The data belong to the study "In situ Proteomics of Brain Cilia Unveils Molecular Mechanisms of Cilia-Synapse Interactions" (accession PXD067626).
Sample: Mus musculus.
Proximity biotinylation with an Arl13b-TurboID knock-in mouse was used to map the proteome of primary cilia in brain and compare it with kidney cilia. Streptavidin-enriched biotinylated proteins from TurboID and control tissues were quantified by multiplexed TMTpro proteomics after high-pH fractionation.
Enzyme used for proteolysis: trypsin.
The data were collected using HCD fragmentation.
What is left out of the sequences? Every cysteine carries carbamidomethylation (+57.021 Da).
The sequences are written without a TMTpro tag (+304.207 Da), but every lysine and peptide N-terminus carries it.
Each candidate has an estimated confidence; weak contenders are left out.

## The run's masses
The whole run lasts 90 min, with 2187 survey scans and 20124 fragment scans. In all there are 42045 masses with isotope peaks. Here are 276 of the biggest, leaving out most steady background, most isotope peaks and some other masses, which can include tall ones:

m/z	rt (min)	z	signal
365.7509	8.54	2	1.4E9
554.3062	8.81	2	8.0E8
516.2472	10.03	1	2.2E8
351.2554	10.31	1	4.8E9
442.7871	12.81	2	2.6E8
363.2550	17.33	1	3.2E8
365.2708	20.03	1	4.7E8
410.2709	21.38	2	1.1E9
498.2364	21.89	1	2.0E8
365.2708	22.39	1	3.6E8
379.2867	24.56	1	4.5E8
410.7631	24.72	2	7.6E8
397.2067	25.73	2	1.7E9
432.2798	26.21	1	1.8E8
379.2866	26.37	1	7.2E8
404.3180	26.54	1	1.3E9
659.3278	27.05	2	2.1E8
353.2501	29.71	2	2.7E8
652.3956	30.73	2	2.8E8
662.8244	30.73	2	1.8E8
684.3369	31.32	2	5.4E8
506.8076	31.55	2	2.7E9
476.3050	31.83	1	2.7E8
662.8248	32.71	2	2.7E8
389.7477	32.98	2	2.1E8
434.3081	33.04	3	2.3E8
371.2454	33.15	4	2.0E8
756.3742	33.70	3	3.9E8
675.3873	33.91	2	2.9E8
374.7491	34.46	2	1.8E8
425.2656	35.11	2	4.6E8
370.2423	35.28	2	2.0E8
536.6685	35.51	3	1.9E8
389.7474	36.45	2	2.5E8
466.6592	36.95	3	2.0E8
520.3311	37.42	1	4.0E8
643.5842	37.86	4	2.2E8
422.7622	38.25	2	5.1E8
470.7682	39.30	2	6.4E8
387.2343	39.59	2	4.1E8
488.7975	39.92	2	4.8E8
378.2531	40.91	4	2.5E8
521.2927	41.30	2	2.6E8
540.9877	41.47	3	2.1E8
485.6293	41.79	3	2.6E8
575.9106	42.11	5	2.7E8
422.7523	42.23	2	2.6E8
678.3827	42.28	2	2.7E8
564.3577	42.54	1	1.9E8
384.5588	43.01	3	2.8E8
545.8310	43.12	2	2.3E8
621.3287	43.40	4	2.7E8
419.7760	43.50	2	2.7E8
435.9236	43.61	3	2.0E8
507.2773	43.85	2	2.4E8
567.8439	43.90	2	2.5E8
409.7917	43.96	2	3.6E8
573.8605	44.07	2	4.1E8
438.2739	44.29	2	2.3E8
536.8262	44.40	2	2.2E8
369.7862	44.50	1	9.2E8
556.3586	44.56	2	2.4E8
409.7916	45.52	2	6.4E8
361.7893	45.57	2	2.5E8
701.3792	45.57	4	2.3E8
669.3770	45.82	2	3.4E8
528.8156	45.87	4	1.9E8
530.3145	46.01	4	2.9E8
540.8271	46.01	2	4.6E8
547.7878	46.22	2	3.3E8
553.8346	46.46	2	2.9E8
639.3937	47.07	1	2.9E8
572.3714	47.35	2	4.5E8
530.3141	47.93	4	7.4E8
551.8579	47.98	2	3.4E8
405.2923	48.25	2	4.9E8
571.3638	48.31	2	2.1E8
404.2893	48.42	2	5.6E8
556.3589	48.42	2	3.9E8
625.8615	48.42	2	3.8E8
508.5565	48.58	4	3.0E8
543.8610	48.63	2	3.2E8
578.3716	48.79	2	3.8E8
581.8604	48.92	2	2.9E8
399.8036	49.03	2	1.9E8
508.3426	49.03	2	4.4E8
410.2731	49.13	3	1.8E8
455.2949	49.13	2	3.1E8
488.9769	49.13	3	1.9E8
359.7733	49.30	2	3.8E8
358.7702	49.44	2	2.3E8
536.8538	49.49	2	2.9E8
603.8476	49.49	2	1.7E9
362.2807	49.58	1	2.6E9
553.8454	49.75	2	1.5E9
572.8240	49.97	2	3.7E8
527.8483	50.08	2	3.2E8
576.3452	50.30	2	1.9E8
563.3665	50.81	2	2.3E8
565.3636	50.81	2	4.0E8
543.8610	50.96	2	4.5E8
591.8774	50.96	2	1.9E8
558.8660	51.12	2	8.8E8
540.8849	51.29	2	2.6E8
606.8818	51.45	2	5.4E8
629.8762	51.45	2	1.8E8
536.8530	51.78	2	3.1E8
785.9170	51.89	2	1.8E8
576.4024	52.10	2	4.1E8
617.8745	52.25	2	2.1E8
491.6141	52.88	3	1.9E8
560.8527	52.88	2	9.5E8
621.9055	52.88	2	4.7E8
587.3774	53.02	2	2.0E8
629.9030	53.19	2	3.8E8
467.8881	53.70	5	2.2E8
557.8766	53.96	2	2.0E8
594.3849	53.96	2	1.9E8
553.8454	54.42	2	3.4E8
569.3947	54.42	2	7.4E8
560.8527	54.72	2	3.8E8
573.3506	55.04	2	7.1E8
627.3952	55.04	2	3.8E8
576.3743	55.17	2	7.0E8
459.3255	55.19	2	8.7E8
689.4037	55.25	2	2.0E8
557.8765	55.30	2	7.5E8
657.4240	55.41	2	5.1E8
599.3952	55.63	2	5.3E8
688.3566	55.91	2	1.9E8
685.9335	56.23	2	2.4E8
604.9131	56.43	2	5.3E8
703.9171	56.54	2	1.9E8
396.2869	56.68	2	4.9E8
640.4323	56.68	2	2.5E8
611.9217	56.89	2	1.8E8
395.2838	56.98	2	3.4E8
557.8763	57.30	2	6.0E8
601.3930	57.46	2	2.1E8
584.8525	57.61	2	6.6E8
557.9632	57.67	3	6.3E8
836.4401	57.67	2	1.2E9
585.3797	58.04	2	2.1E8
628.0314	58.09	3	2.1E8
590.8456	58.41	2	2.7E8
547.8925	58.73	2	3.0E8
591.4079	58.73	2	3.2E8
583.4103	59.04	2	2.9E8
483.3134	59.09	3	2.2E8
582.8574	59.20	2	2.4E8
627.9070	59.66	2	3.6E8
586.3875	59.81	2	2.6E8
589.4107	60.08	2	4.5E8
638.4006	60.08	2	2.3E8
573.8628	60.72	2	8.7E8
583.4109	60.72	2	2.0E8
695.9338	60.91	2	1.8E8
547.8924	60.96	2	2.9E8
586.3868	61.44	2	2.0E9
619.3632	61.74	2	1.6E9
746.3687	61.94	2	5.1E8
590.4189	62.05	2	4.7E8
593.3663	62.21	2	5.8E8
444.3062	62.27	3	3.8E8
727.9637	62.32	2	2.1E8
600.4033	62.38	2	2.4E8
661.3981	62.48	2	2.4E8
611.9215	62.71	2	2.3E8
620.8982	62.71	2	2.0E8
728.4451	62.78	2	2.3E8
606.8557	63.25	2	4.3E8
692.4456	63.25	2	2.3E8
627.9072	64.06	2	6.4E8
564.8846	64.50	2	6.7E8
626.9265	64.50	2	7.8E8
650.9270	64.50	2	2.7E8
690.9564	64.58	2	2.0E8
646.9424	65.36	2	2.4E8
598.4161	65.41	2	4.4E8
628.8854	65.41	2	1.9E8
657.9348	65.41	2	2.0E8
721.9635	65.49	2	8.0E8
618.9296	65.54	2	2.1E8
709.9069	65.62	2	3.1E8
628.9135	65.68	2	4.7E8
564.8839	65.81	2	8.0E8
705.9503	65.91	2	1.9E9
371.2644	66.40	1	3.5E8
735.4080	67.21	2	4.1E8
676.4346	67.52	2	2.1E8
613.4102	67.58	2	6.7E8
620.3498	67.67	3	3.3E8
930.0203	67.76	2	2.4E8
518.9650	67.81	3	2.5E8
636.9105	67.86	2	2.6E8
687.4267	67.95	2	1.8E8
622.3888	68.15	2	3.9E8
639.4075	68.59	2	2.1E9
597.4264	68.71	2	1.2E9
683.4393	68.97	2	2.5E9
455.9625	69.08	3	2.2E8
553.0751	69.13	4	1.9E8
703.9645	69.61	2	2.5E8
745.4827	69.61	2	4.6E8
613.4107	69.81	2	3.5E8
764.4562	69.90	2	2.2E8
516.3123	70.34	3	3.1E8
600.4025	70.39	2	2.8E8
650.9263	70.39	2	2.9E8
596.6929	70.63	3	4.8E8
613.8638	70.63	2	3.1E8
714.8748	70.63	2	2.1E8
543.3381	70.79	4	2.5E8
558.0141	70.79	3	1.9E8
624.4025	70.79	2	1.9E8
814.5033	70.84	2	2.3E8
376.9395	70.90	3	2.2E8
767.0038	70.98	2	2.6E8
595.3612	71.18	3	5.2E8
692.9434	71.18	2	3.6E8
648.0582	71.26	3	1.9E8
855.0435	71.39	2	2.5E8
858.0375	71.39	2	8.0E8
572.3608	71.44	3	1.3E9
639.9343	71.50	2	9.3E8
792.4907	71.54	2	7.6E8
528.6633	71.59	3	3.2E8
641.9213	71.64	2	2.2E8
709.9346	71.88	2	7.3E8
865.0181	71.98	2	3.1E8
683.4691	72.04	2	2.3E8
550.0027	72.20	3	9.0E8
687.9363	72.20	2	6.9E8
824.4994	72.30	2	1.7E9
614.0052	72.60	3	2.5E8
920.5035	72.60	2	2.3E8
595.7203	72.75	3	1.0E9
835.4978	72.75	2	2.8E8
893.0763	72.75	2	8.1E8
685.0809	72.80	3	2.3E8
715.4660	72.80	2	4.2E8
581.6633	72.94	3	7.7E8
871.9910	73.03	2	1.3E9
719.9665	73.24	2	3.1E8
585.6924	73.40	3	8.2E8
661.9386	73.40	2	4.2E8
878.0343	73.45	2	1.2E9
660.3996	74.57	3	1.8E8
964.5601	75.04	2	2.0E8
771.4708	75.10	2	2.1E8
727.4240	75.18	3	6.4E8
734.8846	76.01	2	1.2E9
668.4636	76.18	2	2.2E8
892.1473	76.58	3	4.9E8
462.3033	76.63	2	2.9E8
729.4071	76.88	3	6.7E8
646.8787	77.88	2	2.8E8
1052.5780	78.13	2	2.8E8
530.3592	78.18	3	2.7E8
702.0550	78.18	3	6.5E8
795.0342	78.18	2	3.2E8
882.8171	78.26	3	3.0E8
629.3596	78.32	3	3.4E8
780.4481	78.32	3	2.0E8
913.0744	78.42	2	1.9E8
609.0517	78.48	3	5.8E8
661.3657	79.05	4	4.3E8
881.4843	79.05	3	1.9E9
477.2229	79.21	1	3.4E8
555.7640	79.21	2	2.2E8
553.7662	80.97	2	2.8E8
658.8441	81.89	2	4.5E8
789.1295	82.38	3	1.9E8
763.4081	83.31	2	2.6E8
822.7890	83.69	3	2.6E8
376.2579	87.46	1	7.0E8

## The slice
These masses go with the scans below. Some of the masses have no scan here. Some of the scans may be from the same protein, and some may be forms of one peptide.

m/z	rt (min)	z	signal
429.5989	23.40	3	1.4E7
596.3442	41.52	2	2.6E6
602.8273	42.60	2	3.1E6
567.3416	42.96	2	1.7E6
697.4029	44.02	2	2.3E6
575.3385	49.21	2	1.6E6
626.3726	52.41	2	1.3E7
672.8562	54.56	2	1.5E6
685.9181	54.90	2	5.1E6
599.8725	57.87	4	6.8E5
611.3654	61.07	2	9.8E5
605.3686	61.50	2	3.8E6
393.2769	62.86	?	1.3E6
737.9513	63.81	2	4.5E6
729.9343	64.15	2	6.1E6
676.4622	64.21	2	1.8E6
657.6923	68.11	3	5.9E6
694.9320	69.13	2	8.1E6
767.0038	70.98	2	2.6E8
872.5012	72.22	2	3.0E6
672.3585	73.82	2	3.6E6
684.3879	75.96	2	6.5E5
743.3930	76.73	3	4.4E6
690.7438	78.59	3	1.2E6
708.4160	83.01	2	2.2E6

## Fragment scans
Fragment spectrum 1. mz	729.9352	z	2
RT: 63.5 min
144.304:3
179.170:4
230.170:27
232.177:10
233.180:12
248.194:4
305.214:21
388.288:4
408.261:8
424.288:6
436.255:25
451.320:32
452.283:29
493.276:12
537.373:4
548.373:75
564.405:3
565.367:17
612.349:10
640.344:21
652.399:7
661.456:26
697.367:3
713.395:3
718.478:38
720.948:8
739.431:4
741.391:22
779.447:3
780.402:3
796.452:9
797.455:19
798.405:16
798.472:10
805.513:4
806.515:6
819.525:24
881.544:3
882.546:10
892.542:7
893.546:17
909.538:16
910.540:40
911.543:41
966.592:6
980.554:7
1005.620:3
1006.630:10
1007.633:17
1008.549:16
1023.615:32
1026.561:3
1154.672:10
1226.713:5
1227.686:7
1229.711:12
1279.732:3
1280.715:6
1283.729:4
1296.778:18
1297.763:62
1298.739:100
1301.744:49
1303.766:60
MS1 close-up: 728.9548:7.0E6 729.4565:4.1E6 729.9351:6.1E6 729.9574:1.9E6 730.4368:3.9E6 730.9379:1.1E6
Peak labels:
718.478 y4
1023.615 y7
451.320 y1
661.456 y3
436.255 b1
819.525 y5
741.391 b4
640.344 b3
305.214 cleaved tag
1008.549 b7
493.276 b2
612.349 a3
408.261 a1
980.554 a7
966.592 y6
564.405 y2
780.402 b5-H2O
713.395 a4
Sequence: MGFTGPLK
Confidence: almost certain, 99%
Next best: none close

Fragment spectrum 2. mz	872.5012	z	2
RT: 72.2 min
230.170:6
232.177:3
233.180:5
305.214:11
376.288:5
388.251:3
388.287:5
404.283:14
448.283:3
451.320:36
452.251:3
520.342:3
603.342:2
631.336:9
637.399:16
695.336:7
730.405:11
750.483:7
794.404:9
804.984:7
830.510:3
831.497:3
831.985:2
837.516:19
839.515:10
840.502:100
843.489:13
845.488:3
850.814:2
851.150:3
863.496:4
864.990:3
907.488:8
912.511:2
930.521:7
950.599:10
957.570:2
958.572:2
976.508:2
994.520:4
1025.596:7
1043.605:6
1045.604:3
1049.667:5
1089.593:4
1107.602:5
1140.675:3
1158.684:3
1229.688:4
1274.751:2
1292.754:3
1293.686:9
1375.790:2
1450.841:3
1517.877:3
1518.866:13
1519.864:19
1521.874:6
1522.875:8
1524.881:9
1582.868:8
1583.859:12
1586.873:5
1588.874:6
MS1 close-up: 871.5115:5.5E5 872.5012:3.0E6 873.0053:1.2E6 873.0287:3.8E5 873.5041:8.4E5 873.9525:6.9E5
Peak labels:
840.502 p-CH4SO++
451.320 y1
837.516 y4
637.399 y2
843.489 b5-CH4SO
730.405 b4-CH4SO
305.214 cleaved tag
950.599 y5
631.336 b3-CH4SO
1293.686 b8
794.404 b4
907.488 b5
930.521 b6-CH4SO
750.483 y3
695.336 b3
1043.605 b7-CH4SO
1049.667 y6
1107.602 b7
863.496 p-H2O++
1089.593 b7-H2O
994.520 b6
1229.688 b8-CH4SO
452.251 b1
1292.754 y8
1274.751 y8-H2O
976.508 b6-H2O
Sequence: M[Oxidation]NEVISLWK
Confidence: almost certain, 99%
Next best: none close

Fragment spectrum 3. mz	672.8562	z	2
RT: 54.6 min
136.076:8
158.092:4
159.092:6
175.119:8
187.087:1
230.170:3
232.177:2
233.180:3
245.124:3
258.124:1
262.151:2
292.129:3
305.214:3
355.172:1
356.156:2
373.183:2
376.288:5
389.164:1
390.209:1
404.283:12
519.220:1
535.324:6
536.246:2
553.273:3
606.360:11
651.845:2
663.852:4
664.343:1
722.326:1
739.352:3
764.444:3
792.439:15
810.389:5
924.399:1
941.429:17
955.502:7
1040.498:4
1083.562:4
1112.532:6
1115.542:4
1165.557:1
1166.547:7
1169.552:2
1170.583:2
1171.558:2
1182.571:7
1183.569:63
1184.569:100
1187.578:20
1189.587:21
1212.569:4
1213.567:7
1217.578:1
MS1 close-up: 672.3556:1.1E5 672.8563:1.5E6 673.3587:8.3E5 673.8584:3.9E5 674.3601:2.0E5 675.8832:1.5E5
Peak labels:
941.429 y7
792.439 b4
404.283 b1
606.360 b3
175.119 y1
136.076 imm. Y
955.502 b5
159.092 imm. W
535.324 b2
376.288 a1
810.389 y6
663.852 p-H2O++
158.092 y1-NH3
1083.562 b6
739.352 y5
245.124 y2-NH3
305.214 cleaved tag
553.273 y4
764.444 a4
373.183 y3-NH3
262.151 y2
1170.583 b7
536.246 y4-NH3
389.164 internal MAW
722.326 y5-NH3
664.343 p-NH3++
390.209 y3
924.399 y7-NH3
Sequence: VMAWYQSR
Confidence: almost certain, 99%
Next best: none close

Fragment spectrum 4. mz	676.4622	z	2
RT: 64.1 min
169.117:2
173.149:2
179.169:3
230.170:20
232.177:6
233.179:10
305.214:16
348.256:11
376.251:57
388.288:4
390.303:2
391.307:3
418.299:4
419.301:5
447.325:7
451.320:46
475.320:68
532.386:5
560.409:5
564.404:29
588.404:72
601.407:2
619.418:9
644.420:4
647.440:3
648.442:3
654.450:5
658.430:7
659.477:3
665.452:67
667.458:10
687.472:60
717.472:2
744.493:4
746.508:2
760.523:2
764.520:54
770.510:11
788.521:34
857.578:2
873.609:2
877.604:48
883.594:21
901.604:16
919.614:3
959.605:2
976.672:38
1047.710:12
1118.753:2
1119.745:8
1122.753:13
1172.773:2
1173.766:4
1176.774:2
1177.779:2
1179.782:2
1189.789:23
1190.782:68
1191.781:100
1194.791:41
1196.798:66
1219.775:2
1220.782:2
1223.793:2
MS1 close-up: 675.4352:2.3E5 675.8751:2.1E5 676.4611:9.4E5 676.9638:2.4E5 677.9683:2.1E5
Peak labels:
588.404 b3
475.320 b2
665.452 y3
687.472 b4
376.251 b1
764.520 y4
877.604 y5
451.320 y1
976.672 y6
788.521 b5
564.404 y2
883.594 b6-H2O
901.604 b6
305.214 cleaved tag
770.510 b5-H2O
348.256 a1
667.458 p-H2O++
447.325 a2
560.409 a3
659.477 a4
647.440 y3-H2O
873.609 a6
760.523 a5
746.508 y4-H2O
Sequence: AVIVTLK
Confidence: highly likely, 85%
Next best: AVLVTLK (less likely, 15%)

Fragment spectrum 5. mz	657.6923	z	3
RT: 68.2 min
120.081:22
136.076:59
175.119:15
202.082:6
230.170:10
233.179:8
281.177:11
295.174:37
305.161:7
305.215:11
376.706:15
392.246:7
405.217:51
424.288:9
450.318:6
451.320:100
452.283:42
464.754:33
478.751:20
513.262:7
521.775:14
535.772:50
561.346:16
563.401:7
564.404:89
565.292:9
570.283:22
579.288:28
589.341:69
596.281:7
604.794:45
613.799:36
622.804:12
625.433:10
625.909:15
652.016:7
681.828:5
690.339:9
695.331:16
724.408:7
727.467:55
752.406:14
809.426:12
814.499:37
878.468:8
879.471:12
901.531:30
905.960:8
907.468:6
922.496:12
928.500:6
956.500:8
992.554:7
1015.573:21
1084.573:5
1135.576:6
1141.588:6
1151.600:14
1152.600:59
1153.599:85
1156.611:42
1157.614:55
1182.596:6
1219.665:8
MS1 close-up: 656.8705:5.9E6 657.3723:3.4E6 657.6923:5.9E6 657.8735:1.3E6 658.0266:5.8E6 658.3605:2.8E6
Peak labels:
451.320 y1
564.404 y2
589.341 b2
136.076 imm. Y
727.467 y3
405.217 b4++
535.772 b6++
452.283 b1
814.499 y4
295.174 b2++
613.799 b8-H2O++
901.531 y5
579.288 b7++
570.283 b7-H2O++
120.081 imm. F
1015.573 y6
478.751 b5++
695.331 b9-H2O++
561.346 a2
376.706 b3++
752.406 b3
622.804 b8++
809.426 b4
305.215 cleaved tag
424.288 a1
1219.665 y8
956.500 b5
724.408 a3
652.016 p-NH3+++
928.500 a5
202.082 internal NS
Sequence: FHYGFNSSYLK
Confidence: almost certain, 99%
Next best: none close

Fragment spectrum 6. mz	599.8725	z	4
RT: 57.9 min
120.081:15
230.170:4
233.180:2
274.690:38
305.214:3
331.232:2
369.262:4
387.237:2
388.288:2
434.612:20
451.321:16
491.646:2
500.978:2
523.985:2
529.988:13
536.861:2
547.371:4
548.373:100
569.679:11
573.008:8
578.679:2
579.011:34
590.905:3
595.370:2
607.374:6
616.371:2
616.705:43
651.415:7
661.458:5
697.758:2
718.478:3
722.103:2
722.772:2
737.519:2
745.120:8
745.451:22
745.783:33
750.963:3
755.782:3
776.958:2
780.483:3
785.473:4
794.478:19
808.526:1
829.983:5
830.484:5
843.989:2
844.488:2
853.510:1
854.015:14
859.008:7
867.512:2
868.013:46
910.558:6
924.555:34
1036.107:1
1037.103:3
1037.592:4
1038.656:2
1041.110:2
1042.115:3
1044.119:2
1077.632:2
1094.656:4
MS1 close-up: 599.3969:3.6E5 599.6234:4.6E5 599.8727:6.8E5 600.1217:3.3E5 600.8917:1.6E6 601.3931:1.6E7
Peak labels:
548.373 y2
868.013 b10++
616.705 b11+++
274.690 y2++
924.555 b11++
579.011 b10+++
434.612 b6+++
794.478 b9++
451.321 y1
120.081 imm. F
529.988 b9+++
651.415 b6++
859.008 b10-H2O++
830.484 y12++ M+1
661.458 y3
829.983 y12++
1094.656 y7
785.473 b9-H2O++
369.262 b1++
305.214 cleaved tag
750.963 b8++
331.232 y3++
500.978 b8+++
595.370 p-NH3++++
536.861 b4-NH3++
737.519 b1
1077.632 y7-NH3
808.526 y4
Sequence: KPVRPDQASFLPK at M+1
Confidence: almost certain, 99%
Next best: none close

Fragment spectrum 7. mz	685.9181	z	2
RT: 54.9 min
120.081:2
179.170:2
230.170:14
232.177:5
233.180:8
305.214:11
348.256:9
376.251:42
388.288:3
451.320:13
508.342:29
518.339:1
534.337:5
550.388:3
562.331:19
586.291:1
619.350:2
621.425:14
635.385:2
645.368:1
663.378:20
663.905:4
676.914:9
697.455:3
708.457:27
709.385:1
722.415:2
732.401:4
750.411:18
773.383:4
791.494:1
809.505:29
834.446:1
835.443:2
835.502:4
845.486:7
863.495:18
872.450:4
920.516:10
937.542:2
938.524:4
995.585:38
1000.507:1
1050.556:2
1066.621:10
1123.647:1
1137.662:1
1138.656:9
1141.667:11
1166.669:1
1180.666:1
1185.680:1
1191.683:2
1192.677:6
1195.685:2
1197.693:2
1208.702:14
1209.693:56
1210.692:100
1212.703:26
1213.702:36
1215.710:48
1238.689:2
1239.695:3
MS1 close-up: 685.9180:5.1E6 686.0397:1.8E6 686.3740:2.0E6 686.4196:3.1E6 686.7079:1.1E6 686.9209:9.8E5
Peak labels:
376.251 b1
995.585 y6
508.342 y2
809.505 y5
708.457 y4
663.378 b3
562.331 b2
750.411 b4
863.495 b5
621.425 y3
451.320 y1
305.214 cleaved tag
920.516 b6
348.256 a1
676.914 p-H2O++
845.486 b5-H2O
534.337 a2
732.401 b4-H2O
835.502 a5
722.415 a4
635.385 a3
645.368 b3-H2O
791.494 y5-H2O
Sequence: AWTSLGK
Confidence: almost certain, 99%
Next best: none close

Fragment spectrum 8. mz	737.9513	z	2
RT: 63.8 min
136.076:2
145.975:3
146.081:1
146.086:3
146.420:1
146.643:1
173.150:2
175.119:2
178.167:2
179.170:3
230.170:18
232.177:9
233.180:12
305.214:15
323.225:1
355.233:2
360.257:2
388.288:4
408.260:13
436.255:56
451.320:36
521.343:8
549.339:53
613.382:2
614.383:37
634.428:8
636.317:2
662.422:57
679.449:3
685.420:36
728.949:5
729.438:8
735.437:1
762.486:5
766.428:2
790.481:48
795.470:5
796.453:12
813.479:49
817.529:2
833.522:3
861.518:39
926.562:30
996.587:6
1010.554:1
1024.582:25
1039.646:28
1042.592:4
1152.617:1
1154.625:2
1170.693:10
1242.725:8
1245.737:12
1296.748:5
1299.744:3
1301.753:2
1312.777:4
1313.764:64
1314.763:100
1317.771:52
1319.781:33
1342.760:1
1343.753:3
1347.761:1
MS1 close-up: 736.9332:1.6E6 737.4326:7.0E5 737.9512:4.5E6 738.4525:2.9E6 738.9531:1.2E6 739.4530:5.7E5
Peak labels:
662.422 b3
436.255 b1
549.339 b2
813.479 y4
790.481 b4
861.518 b5
614.383 y2
685.420 y3
451.320 y1
926.562 y5
1039.646 y6
1024.582 b6
305.214 cleaved tag
408.260 a1
796.453 y4-NH3
521.343 a2
634.428 a3
729.438 p-NH3++
996.587 a6
795.470 y4-H2O
728.949 p-H2O++
762.486 a4
833.522 a5
355.233 internal LIQ
136.076 imm. Y
Sequence: MLIQAYK
Confidence: almost certain, 99%
Next best: none close

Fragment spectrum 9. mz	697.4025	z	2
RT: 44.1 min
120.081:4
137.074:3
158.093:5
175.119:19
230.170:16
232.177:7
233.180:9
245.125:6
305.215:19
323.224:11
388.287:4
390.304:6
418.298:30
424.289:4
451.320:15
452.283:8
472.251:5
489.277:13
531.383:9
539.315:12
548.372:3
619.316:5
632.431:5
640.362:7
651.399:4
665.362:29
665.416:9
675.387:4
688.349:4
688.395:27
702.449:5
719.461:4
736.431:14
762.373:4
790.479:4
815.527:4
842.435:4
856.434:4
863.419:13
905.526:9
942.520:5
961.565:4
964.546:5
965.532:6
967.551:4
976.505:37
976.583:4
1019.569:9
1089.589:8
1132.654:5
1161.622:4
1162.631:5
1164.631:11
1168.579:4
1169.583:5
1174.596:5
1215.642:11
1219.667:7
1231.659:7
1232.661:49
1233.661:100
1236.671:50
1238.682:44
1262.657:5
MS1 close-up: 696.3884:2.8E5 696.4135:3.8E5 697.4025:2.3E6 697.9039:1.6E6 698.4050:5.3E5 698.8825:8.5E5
Peak labels:
976.505 y9
418.298 b1
688.395 p-H2O++
305.215 cleaved tag
175.119 y1
863.419 y8
489.277 y4
905.526 b6
531.383 b2
1019.569 b7
245.125 y2-NH3
390.304 a1
632.431 b3
158.093 y1-NH3
472.251 y4-NH3
1132.654 b8
719.461 b4
762.373 y7
Sequence: ILTSGENLSR
Confidence: almost certain, 99%
Next best: none close

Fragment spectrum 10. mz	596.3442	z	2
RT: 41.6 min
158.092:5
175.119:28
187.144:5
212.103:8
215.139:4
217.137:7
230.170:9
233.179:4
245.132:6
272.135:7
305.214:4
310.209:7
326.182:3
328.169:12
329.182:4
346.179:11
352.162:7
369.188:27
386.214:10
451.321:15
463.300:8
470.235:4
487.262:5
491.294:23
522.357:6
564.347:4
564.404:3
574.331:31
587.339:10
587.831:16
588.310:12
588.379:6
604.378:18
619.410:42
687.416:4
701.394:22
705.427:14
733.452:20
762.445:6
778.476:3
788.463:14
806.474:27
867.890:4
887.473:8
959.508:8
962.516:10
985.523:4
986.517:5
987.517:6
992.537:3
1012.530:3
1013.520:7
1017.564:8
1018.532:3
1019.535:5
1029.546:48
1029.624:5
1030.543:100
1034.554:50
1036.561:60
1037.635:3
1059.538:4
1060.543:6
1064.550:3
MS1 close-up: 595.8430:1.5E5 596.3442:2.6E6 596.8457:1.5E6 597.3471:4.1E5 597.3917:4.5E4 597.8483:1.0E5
Peak labels:
175.119 y1
806.474 b4
369.188 y3-NH3
491.294 b1
701.394 y6
604.378 b2
587.831 p-NH3++
788.463 b4-H2O
705.427 b3
588.310 y5
587.339 p-H2O++
386.214 y3
1017.564 b6
463.300 a1
272.135 y2-NH3
487.262 y4
158.092 y1-NH3
687.416 b3-H2O
305.214 cleaved tag
470.235 y4-NH3
778.476 a4
Sequence: WITTPNR
Confidence: almost certain, 98%
Next best: none close

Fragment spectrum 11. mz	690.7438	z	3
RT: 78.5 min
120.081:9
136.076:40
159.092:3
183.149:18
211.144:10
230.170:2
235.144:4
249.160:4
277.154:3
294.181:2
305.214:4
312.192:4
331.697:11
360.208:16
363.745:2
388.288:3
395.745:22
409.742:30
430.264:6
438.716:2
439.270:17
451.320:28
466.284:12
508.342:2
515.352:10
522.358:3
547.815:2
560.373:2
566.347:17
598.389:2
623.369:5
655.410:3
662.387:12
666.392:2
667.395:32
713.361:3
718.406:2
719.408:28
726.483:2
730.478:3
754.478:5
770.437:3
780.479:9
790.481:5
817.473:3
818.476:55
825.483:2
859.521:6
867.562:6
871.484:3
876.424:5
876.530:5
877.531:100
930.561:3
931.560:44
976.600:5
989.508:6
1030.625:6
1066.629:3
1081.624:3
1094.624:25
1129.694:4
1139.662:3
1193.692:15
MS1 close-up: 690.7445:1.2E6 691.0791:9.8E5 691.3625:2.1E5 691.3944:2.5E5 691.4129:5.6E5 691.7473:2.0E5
Peak labels:
877.531 y5
818.476 b5
931.560 b6
136.076 imm. Y
667.395 y3
719.408 b4
451.320 y1
1094.624 b7
183.149 internal PL-CO
439.270 y5++
566.347 y2
1193.692 b8
662.387 b3
211.144 internal PL
515.352 b2
780.479 y4
1030.625 b7-CH4SO
430.264 y5-H2O++
867.562 b6-CH4SO
859.521 y5-H2O
754.478 b5-CH4SO
790.481 a5
976.600 y6
1129.694 b8-CH4SO
305.214 cleaved tag
312.192 internal PLT
249.160 internal IY-CO
277.154 internal IY
1066.629 a7
1139.662 y7
655.410 b4-CH4SO
598.389 b3-CH4SO
294.181 internal PLT-H2O
Sequence: PLM[Oxidation]GVIYVPLTDK
Confidence: almost certain, 98%
Next best: none close

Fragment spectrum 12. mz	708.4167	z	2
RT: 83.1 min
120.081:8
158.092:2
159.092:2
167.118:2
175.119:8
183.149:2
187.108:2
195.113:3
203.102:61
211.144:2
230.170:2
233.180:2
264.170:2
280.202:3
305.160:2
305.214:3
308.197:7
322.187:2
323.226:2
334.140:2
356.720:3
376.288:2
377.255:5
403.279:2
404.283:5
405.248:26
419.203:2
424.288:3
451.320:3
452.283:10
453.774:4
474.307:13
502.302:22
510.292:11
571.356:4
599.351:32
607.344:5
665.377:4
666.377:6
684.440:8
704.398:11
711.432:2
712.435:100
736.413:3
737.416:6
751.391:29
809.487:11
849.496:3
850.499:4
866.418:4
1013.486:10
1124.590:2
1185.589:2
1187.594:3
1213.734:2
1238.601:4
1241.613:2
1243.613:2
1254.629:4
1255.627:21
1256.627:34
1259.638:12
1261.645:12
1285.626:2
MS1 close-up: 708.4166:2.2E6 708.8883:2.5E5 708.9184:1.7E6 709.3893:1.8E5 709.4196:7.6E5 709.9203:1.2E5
Peak labels:
712.435 b3
203.102 y2
599.351 b2
405.248 internal LPPP
502.302 internal PPPPL
510.292 y5
809.487 b4
704.398 y7
452.283 b1
120.081 imm. F
684.440 a3
308.197 internal LPP
607.344 y6
571.356 a2
305.214 cleaved tag
195.113 internal PP
424.288 a1
1213.734 b8
183.149 internal LP-CO
211.144 internal LP
167.118 internal PP-CO
Sequence: FFLPPPPLPS
Confidence: almost certain, 99%
Next best: none close

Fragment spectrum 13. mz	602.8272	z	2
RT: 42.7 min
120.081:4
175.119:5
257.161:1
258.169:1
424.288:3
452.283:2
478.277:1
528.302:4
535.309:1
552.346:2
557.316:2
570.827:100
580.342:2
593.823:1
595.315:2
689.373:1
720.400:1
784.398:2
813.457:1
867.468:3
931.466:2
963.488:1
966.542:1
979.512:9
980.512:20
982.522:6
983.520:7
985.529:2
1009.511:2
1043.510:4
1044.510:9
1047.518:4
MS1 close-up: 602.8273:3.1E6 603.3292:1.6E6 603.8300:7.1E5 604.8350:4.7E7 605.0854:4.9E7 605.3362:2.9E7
Peak labels:
570.827 p-CH4SO++
175.119 y1
120.081 imm. F
424.288 a1
867.468 b5-CH4SO
452.283 b1
552.346 a2
784.398 b4
931.466 b5
580.342 b2
966.542 b6-CH4SO
720.400 b4-CH4SO
478.277 y4
593.823 p-H2O++
257.161 y2-NH3
689.373 y6-CH4SO
Sequence: FQM[Oxidation]GFVR
Confidence: highly likely, 90%
Next best: none close

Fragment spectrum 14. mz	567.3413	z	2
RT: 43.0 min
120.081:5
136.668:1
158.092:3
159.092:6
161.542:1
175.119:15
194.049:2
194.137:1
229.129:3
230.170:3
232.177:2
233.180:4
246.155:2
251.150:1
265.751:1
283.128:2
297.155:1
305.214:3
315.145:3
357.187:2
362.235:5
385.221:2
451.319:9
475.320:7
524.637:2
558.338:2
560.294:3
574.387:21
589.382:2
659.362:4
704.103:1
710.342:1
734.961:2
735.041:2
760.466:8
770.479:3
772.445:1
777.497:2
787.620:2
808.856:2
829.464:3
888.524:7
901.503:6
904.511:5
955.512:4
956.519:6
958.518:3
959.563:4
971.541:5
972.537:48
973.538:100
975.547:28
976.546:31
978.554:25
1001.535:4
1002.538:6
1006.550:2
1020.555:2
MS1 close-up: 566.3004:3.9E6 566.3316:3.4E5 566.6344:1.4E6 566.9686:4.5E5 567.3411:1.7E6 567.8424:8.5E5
Peak labels:
574.387 b3
175.119 y1
760.466 b4
888.524 b5
475.320 b2
159.092 imm. W
362.235 b1
959.563 b6
659.362 y5
229.129 y2-NH3
158.092 y1-NH3
305.214 cleaved tag
560.294 y4
558.338 p-H2O++
357.187 y3-NH3
246.155 y2
772.445 y6
Sequence: GIVWQAR
Confidence: almost certain, 99%
Next best: none close

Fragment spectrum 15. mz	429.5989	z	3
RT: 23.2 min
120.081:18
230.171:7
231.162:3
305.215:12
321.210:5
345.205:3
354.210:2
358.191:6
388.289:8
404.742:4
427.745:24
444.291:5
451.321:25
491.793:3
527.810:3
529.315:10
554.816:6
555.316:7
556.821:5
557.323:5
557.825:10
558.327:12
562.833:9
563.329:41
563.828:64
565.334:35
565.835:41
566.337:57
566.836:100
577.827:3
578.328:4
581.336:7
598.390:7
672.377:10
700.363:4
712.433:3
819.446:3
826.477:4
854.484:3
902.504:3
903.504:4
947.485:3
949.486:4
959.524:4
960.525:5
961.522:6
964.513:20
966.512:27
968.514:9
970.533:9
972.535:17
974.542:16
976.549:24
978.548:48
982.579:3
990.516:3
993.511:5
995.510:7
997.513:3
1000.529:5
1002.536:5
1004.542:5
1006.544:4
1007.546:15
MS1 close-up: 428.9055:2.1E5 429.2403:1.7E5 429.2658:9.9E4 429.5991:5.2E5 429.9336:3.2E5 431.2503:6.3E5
Peak labels:
451.321 y1
120.081 imm. F
558.327 b3-NH3
305.215 cleaved tag
672.377 b5-NH3
598.390 y2
819.446 b6-NH3
345.205 b5++
712.433 y4
Sequence: GRGGGFK
Confidence: about even, 40%
Next best: none close

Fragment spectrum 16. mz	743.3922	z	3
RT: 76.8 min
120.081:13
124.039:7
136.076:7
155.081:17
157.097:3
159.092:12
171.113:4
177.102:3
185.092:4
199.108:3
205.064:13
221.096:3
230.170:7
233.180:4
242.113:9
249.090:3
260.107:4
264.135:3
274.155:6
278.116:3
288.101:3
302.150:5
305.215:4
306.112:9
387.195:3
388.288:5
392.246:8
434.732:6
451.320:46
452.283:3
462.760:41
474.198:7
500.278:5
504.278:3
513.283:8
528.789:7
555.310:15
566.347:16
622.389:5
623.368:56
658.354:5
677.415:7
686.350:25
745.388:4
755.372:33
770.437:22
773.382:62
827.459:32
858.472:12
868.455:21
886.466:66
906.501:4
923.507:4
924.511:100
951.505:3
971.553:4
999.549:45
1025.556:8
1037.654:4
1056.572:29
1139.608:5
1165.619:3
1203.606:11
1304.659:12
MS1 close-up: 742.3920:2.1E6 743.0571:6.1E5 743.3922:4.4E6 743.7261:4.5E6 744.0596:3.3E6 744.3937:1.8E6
Peak labels:
924.511 y6
886.466 b5
773.382 b4
623.368 y3
451.320 y1
999.549 b6
462.760 y6++
755.372 b4-H2O
827.459 y5
1056.572 b7
686.350 b3
770.437 y4
868.455 b5-H2O
155.081 internal PG
566.347 y2
555.310 b2
205.064 internal GM[Oxidation]
120.081 imm. F
858.472 a5
1304.659 b9
1203.606 b8
306.112 internal GM[Oxidation]T
513.283 y7++
1025.556 y7
392.246 b1
474.198 internal PGFGD
136.076 imm. Y
302.150 internal PGF
1139.608 b8-CH4SO
658.354 a3
906.501 y6-H2O
305.215 cleaved tag
971.553 a6
171.113 internal LG
745.388 a4
249.090 internal M[Oxidation]T
504.278 y7-H2O++
199.108 internal TP
1165.619 y9-CH4SO
288.101 internal GM[Oxidation]T-H2O
221.096 internal M[Oxidation]T-CO
Sequence: SYMSILGM[Oxidation]TPGFGDK
Confidence: almost certain, 99%
Next best: none close

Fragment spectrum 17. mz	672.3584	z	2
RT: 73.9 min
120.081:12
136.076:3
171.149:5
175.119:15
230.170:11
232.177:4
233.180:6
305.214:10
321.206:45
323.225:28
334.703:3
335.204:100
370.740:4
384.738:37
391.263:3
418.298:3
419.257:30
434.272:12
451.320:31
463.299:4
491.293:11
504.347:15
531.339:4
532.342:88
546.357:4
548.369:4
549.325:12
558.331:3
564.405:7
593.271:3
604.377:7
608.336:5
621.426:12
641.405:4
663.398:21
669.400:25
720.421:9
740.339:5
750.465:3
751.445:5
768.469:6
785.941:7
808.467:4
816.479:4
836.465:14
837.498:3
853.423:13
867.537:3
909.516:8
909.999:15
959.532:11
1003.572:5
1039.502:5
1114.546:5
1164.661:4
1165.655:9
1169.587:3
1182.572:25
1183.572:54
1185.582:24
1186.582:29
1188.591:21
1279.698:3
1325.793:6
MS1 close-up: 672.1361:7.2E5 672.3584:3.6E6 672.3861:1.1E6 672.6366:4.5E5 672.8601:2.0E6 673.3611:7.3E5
Peak labels:
175.119 y1
853.423 y7
120.081 imm. F
491.293 b1
305.214 cleaved tag
909.516 b5
604.377 b2
751.445 b3
740.339 y6
808.467 b4
463.299 a1
1169.587 b7
593.271 y5
Sequence: WLFGTMER
Confidence: highly likely, 90%
Next best: none close

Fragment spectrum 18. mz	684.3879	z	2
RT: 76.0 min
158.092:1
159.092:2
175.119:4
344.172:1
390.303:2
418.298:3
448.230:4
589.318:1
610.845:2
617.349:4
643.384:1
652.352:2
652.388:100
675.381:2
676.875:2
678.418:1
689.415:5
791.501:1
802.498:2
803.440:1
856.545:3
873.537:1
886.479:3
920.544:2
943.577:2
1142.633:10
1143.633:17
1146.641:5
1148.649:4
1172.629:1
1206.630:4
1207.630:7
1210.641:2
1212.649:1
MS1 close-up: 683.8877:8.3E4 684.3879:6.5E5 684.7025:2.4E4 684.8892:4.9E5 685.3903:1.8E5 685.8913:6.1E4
Peak labels:
652.388 p-CH4SO++
448.230 y3
175.119 y1
418.298 b1
886.479 y7-CH4SO
856.545 b5-CH4SO
920.544 b5
159.092 imm. W
390.303 a1
675.381 p-H2O++
943.577 b6-CH4SO
803.440 y6
678.418 b3
791.501 b4
344.172 y2-NH3
158.092 y1-NH3
Sequence: LM[Oxidation]LLESWR
Confidence: highly likely, 90%
Next best: none close

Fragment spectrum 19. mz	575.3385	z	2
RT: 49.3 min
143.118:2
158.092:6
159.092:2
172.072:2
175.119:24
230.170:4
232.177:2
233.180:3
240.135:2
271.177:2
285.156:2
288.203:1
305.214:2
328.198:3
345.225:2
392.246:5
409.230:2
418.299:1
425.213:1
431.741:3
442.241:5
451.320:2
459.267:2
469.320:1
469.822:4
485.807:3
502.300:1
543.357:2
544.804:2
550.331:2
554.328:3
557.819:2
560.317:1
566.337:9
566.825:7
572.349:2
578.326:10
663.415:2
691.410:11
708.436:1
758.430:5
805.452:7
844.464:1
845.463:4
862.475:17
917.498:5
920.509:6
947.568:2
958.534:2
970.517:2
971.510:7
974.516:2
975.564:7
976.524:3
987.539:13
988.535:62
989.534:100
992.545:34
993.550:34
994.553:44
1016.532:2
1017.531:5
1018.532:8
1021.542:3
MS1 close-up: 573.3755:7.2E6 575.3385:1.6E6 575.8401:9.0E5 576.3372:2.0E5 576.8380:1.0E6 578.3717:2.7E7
Peak labels:
175.119 y1
862.475 b5
691.410 b3
578.326 b2
566.337 p-H2O++
975.564 b6
805.452 b4
566.825 p-NH3++
158.092 y1-NH3
758.430 y6
392.246 b1
442.241 y4-NH3
328.198 y3-NH3
345.225 y3
459.267 y4
159.092 imm. W
305.214 cleaved tag
947.568 a6
285.156 internal ING
550.331 a2
663.415 a3
572.349 y5
958.534 b6-NH3
271.177 y2-NH3
288.203 y2
560.317 b2-H2O
844.464 b5-H2O
Sequence: SWINGIR
Confidence: almost certain, 99%
Next best: none close

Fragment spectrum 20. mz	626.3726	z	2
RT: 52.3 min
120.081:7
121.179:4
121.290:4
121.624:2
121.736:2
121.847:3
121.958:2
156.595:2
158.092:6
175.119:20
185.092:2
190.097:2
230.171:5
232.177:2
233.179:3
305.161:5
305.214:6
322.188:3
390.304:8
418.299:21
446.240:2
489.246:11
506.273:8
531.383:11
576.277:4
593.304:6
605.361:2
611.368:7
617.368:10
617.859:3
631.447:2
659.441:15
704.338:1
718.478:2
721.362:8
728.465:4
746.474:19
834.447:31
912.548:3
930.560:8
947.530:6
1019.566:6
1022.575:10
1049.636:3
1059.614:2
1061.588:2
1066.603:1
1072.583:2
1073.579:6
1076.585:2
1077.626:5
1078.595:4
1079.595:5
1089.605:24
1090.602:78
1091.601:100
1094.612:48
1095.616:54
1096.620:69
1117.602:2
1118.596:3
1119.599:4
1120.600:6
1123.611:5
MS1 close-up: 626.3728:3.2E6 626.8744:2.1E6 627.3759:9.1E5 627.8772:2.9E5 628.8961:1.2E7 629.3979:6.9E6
Peak labels:
834.447 y7
418.299 b1
175.119 y1
746.474 b4
659.441 b3
489.246 y4-NH3
531.383 b2
617.368 p-H2O++
721.362 y6
506.273 y4
930.560 b6
390.304 a1
120.081 imm. F
593.304 y5
305.214 cleaved tag
158.092 y1-NH3
305.161 y2-NH3
1077.626 b7
576.277 y5-NH3
728.465 b4-H2O
617.859 p-NH3++
322.188 y2
912.548 b6-H2O
1049.636 a7
1059.614 b7-H2O
718.478 a4
631.447 a3
704.338 y6-NH3
Sequence: ILQSPSFR
Confidence: almost certain, 99%
Next best: none close

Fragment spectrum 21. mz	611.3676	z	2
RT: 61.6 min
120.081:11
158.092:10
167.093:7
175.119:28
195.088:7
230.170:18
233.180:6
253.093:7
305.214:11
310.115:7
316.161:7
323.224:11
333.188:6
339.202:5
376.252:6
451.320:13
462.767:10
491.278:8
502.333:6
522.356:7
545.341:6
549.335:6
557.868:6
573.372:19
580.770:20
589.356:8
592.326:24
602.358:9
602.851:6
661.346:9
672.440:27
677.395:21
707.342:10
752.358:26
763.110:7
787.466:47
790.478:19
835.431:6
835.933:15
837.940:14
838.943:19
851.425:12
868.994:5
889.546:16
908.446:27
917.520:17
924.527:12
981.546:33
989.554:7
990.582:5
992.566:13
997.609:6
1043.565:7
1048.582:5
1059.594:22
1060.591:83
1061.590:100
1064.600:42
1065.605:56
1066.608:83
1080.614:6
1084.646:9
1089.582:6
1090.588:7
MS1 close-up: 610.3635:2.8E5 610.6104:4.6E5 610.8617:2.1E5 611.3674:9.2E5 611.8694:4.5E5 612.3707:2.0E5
Peak labels:
175.119 y1
677.395 b3
790.478 b4
889.546 b5
120.081 imm. F
305.214 cleaved tag
158.092 y1-NH3
602.358 p-H2O++
316.161 y3-NH3
602.851 p-NH3++
549.335 b2
545.341 y5
333.188 y3
Sequence: PFQLVTGR
Confidence: more likely than not, 80%
Next best: none close

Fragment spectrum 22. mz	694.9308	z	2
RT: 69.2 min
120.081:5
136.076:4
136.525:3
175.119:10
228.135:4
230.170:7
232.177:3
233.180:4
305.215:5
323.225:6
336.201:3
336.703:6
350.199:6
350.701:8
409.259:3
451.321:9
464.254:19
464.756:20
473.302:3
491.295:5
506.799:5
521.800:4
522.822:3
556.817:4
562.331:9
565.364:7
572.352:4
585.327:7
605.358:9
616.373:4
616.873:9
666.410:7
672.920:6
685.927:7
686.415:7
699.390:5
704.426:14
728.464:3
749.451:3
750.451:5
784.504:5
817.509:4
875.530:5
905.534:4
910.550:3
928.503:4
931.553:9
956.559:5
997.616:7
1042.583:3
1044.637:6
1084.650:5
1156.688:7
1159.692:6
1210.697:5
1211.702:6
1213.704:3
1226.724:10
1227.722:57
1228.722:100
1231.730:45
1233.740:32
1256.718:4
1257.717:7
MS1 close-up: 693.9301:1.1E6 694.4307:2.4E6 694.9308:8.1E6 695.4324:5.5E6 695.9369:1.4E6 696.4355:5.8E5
Peak labels:
704.426 b4
175.119 y1
605.358 b3
931.553 b6
685.927 p-H2O++
686.415 p-NH3++
997.616 y9
1044.637 b7
305.215 cleaved tag
784.504 y7
817.509 b5
572.352 y5
Sequence: SNVVINLIGR
Confidence: highly likely, 85%
Next best: none close

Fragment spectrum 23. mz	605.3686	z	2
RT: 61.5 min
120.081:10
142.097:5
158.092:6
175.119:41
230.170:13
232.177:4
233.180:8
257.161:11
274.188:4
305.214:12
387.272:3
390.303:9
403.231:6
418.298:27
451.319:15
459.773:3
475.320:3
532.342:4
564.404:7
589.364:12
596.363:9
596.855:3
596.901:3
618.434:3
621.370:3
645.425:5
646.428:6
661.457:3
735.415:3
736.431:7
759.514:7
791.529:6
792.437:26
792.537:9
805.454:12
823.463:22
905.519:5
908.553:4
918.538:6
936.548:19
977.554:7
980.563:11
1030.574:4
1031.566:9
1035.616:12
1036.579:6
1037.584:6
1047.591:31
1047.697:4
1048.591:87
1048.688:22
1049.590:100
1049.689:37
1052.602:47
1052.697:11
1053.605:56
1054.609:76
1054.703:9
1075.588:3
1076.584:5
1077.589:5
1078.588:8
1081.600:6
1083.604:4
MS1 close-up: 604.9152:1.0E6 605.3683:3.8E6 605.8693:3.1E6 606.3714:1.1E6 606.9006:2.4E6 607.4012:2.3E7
Peak labels:
175.119 y1
418.298 b1
792.437 y7
823.463 b5
936.548 b6
589.364 b3
305.214 cleaved tag
1035.616 b7
805.454 b5-H2O
257.161 y2-NH3
120.081 imm. F
390.303 a1
596.363 p-H2O++
736.431 b4
918.538 b6-H2O
158.092 y1-NH3
908.553 a6
274.188 y2
596.855 p-NH3++
387.272 y3
735.415 y6
621.370 y5
475.320 b2
Sequence: IGNFSIVR
Confidence: almost certain, 99%
Next best: none close

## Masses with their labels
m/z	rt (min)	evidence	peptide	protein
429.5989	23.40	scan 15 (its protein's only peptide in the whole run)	GRGGGFK (only a guess)	Fmr1, if the peptide is right (rests on one peptide)
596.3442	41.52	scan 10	WITTPNR	Gabrg2 (or a close relative)
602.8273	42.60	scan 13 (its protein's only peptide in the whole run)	FQM[Oxidation]GFVR	Arhgef9 (rests on one peptide)
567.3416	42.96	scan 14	GIVWQAR	Serac1
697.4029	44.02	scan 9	ILTSGENLSR	Lancl1
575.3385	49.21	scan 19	SWINGIR	Sptan1
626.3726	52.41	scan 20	ILQSPSFR	Add2
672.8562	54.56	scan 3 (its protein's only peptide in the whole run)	VMAWYQSR	Nbas (rests on one peptide)
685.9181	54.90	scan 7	AWTSLGK	Sptan1
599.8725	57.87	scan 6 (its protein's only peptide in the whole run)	KPVRPDQASFLPK at M+1	Epb41l1 (rests on one peptide)
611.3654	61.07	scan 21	PFQLVTGR (uncertain)	Adh5, if the peptide is right
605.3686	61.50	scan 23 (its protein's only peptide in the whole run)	IGNFSIVR	Arhgef18 (rests on one peptide)
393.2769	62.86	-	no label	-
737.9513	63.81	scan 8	MLIQAYK	Lancl1
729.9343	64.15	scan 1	MGFTGPLK	Uqcc1
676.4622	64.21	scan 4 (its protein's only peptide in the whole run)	AVIVTLK	Pde1a (or a close relative) (rests on one peptide)
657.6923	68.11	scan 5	FHYGFNSSYLK	Ephx1
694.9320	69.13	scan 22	SNVVINLIGR	Ndufa9
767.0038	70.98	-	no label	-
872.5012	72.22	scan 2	M[Oxidation]NEVISLWK	Sptan1
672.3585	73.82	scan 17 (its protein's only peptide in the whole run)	WLFGTMER	Chkb (rests on one peptide)
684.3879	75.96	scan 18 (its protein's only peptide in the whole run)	LM[Oxidation]LLESWR	Crnkl1 (rests on one peptide)
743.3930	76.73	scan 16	SYMSILGM[Oxidation]TPGFGDK	Glud1
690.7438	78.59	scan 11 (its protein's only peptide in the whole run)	PLM[Oxidation]GVIYVPLTDK	Pcmt1 (rests on one peptide)
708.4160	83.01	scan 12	FFLPPPPLPS	Serac1

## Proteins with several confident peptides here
- Scans 2, 7 and 19: 3 peptides of Spectrin alpha chain, non-erythrocytic 1 (Sptan1, P16546). These scans cover residues 653-661, 1320-1326 and 1353-1359 of its 2472 residues.
- Scans 8 and 9: 2 peptides of Glutathione S-transferase LANCL1 (Lancl1, O89112). These scans cover residues 186-195 and 285-291 of its 399 residues.
- Scans 12 and 14: 2 peptides of Protein SERAC1 (Serac1, Q3U213). These scans cover residues 89-95 and 191-200 of its 654 residues.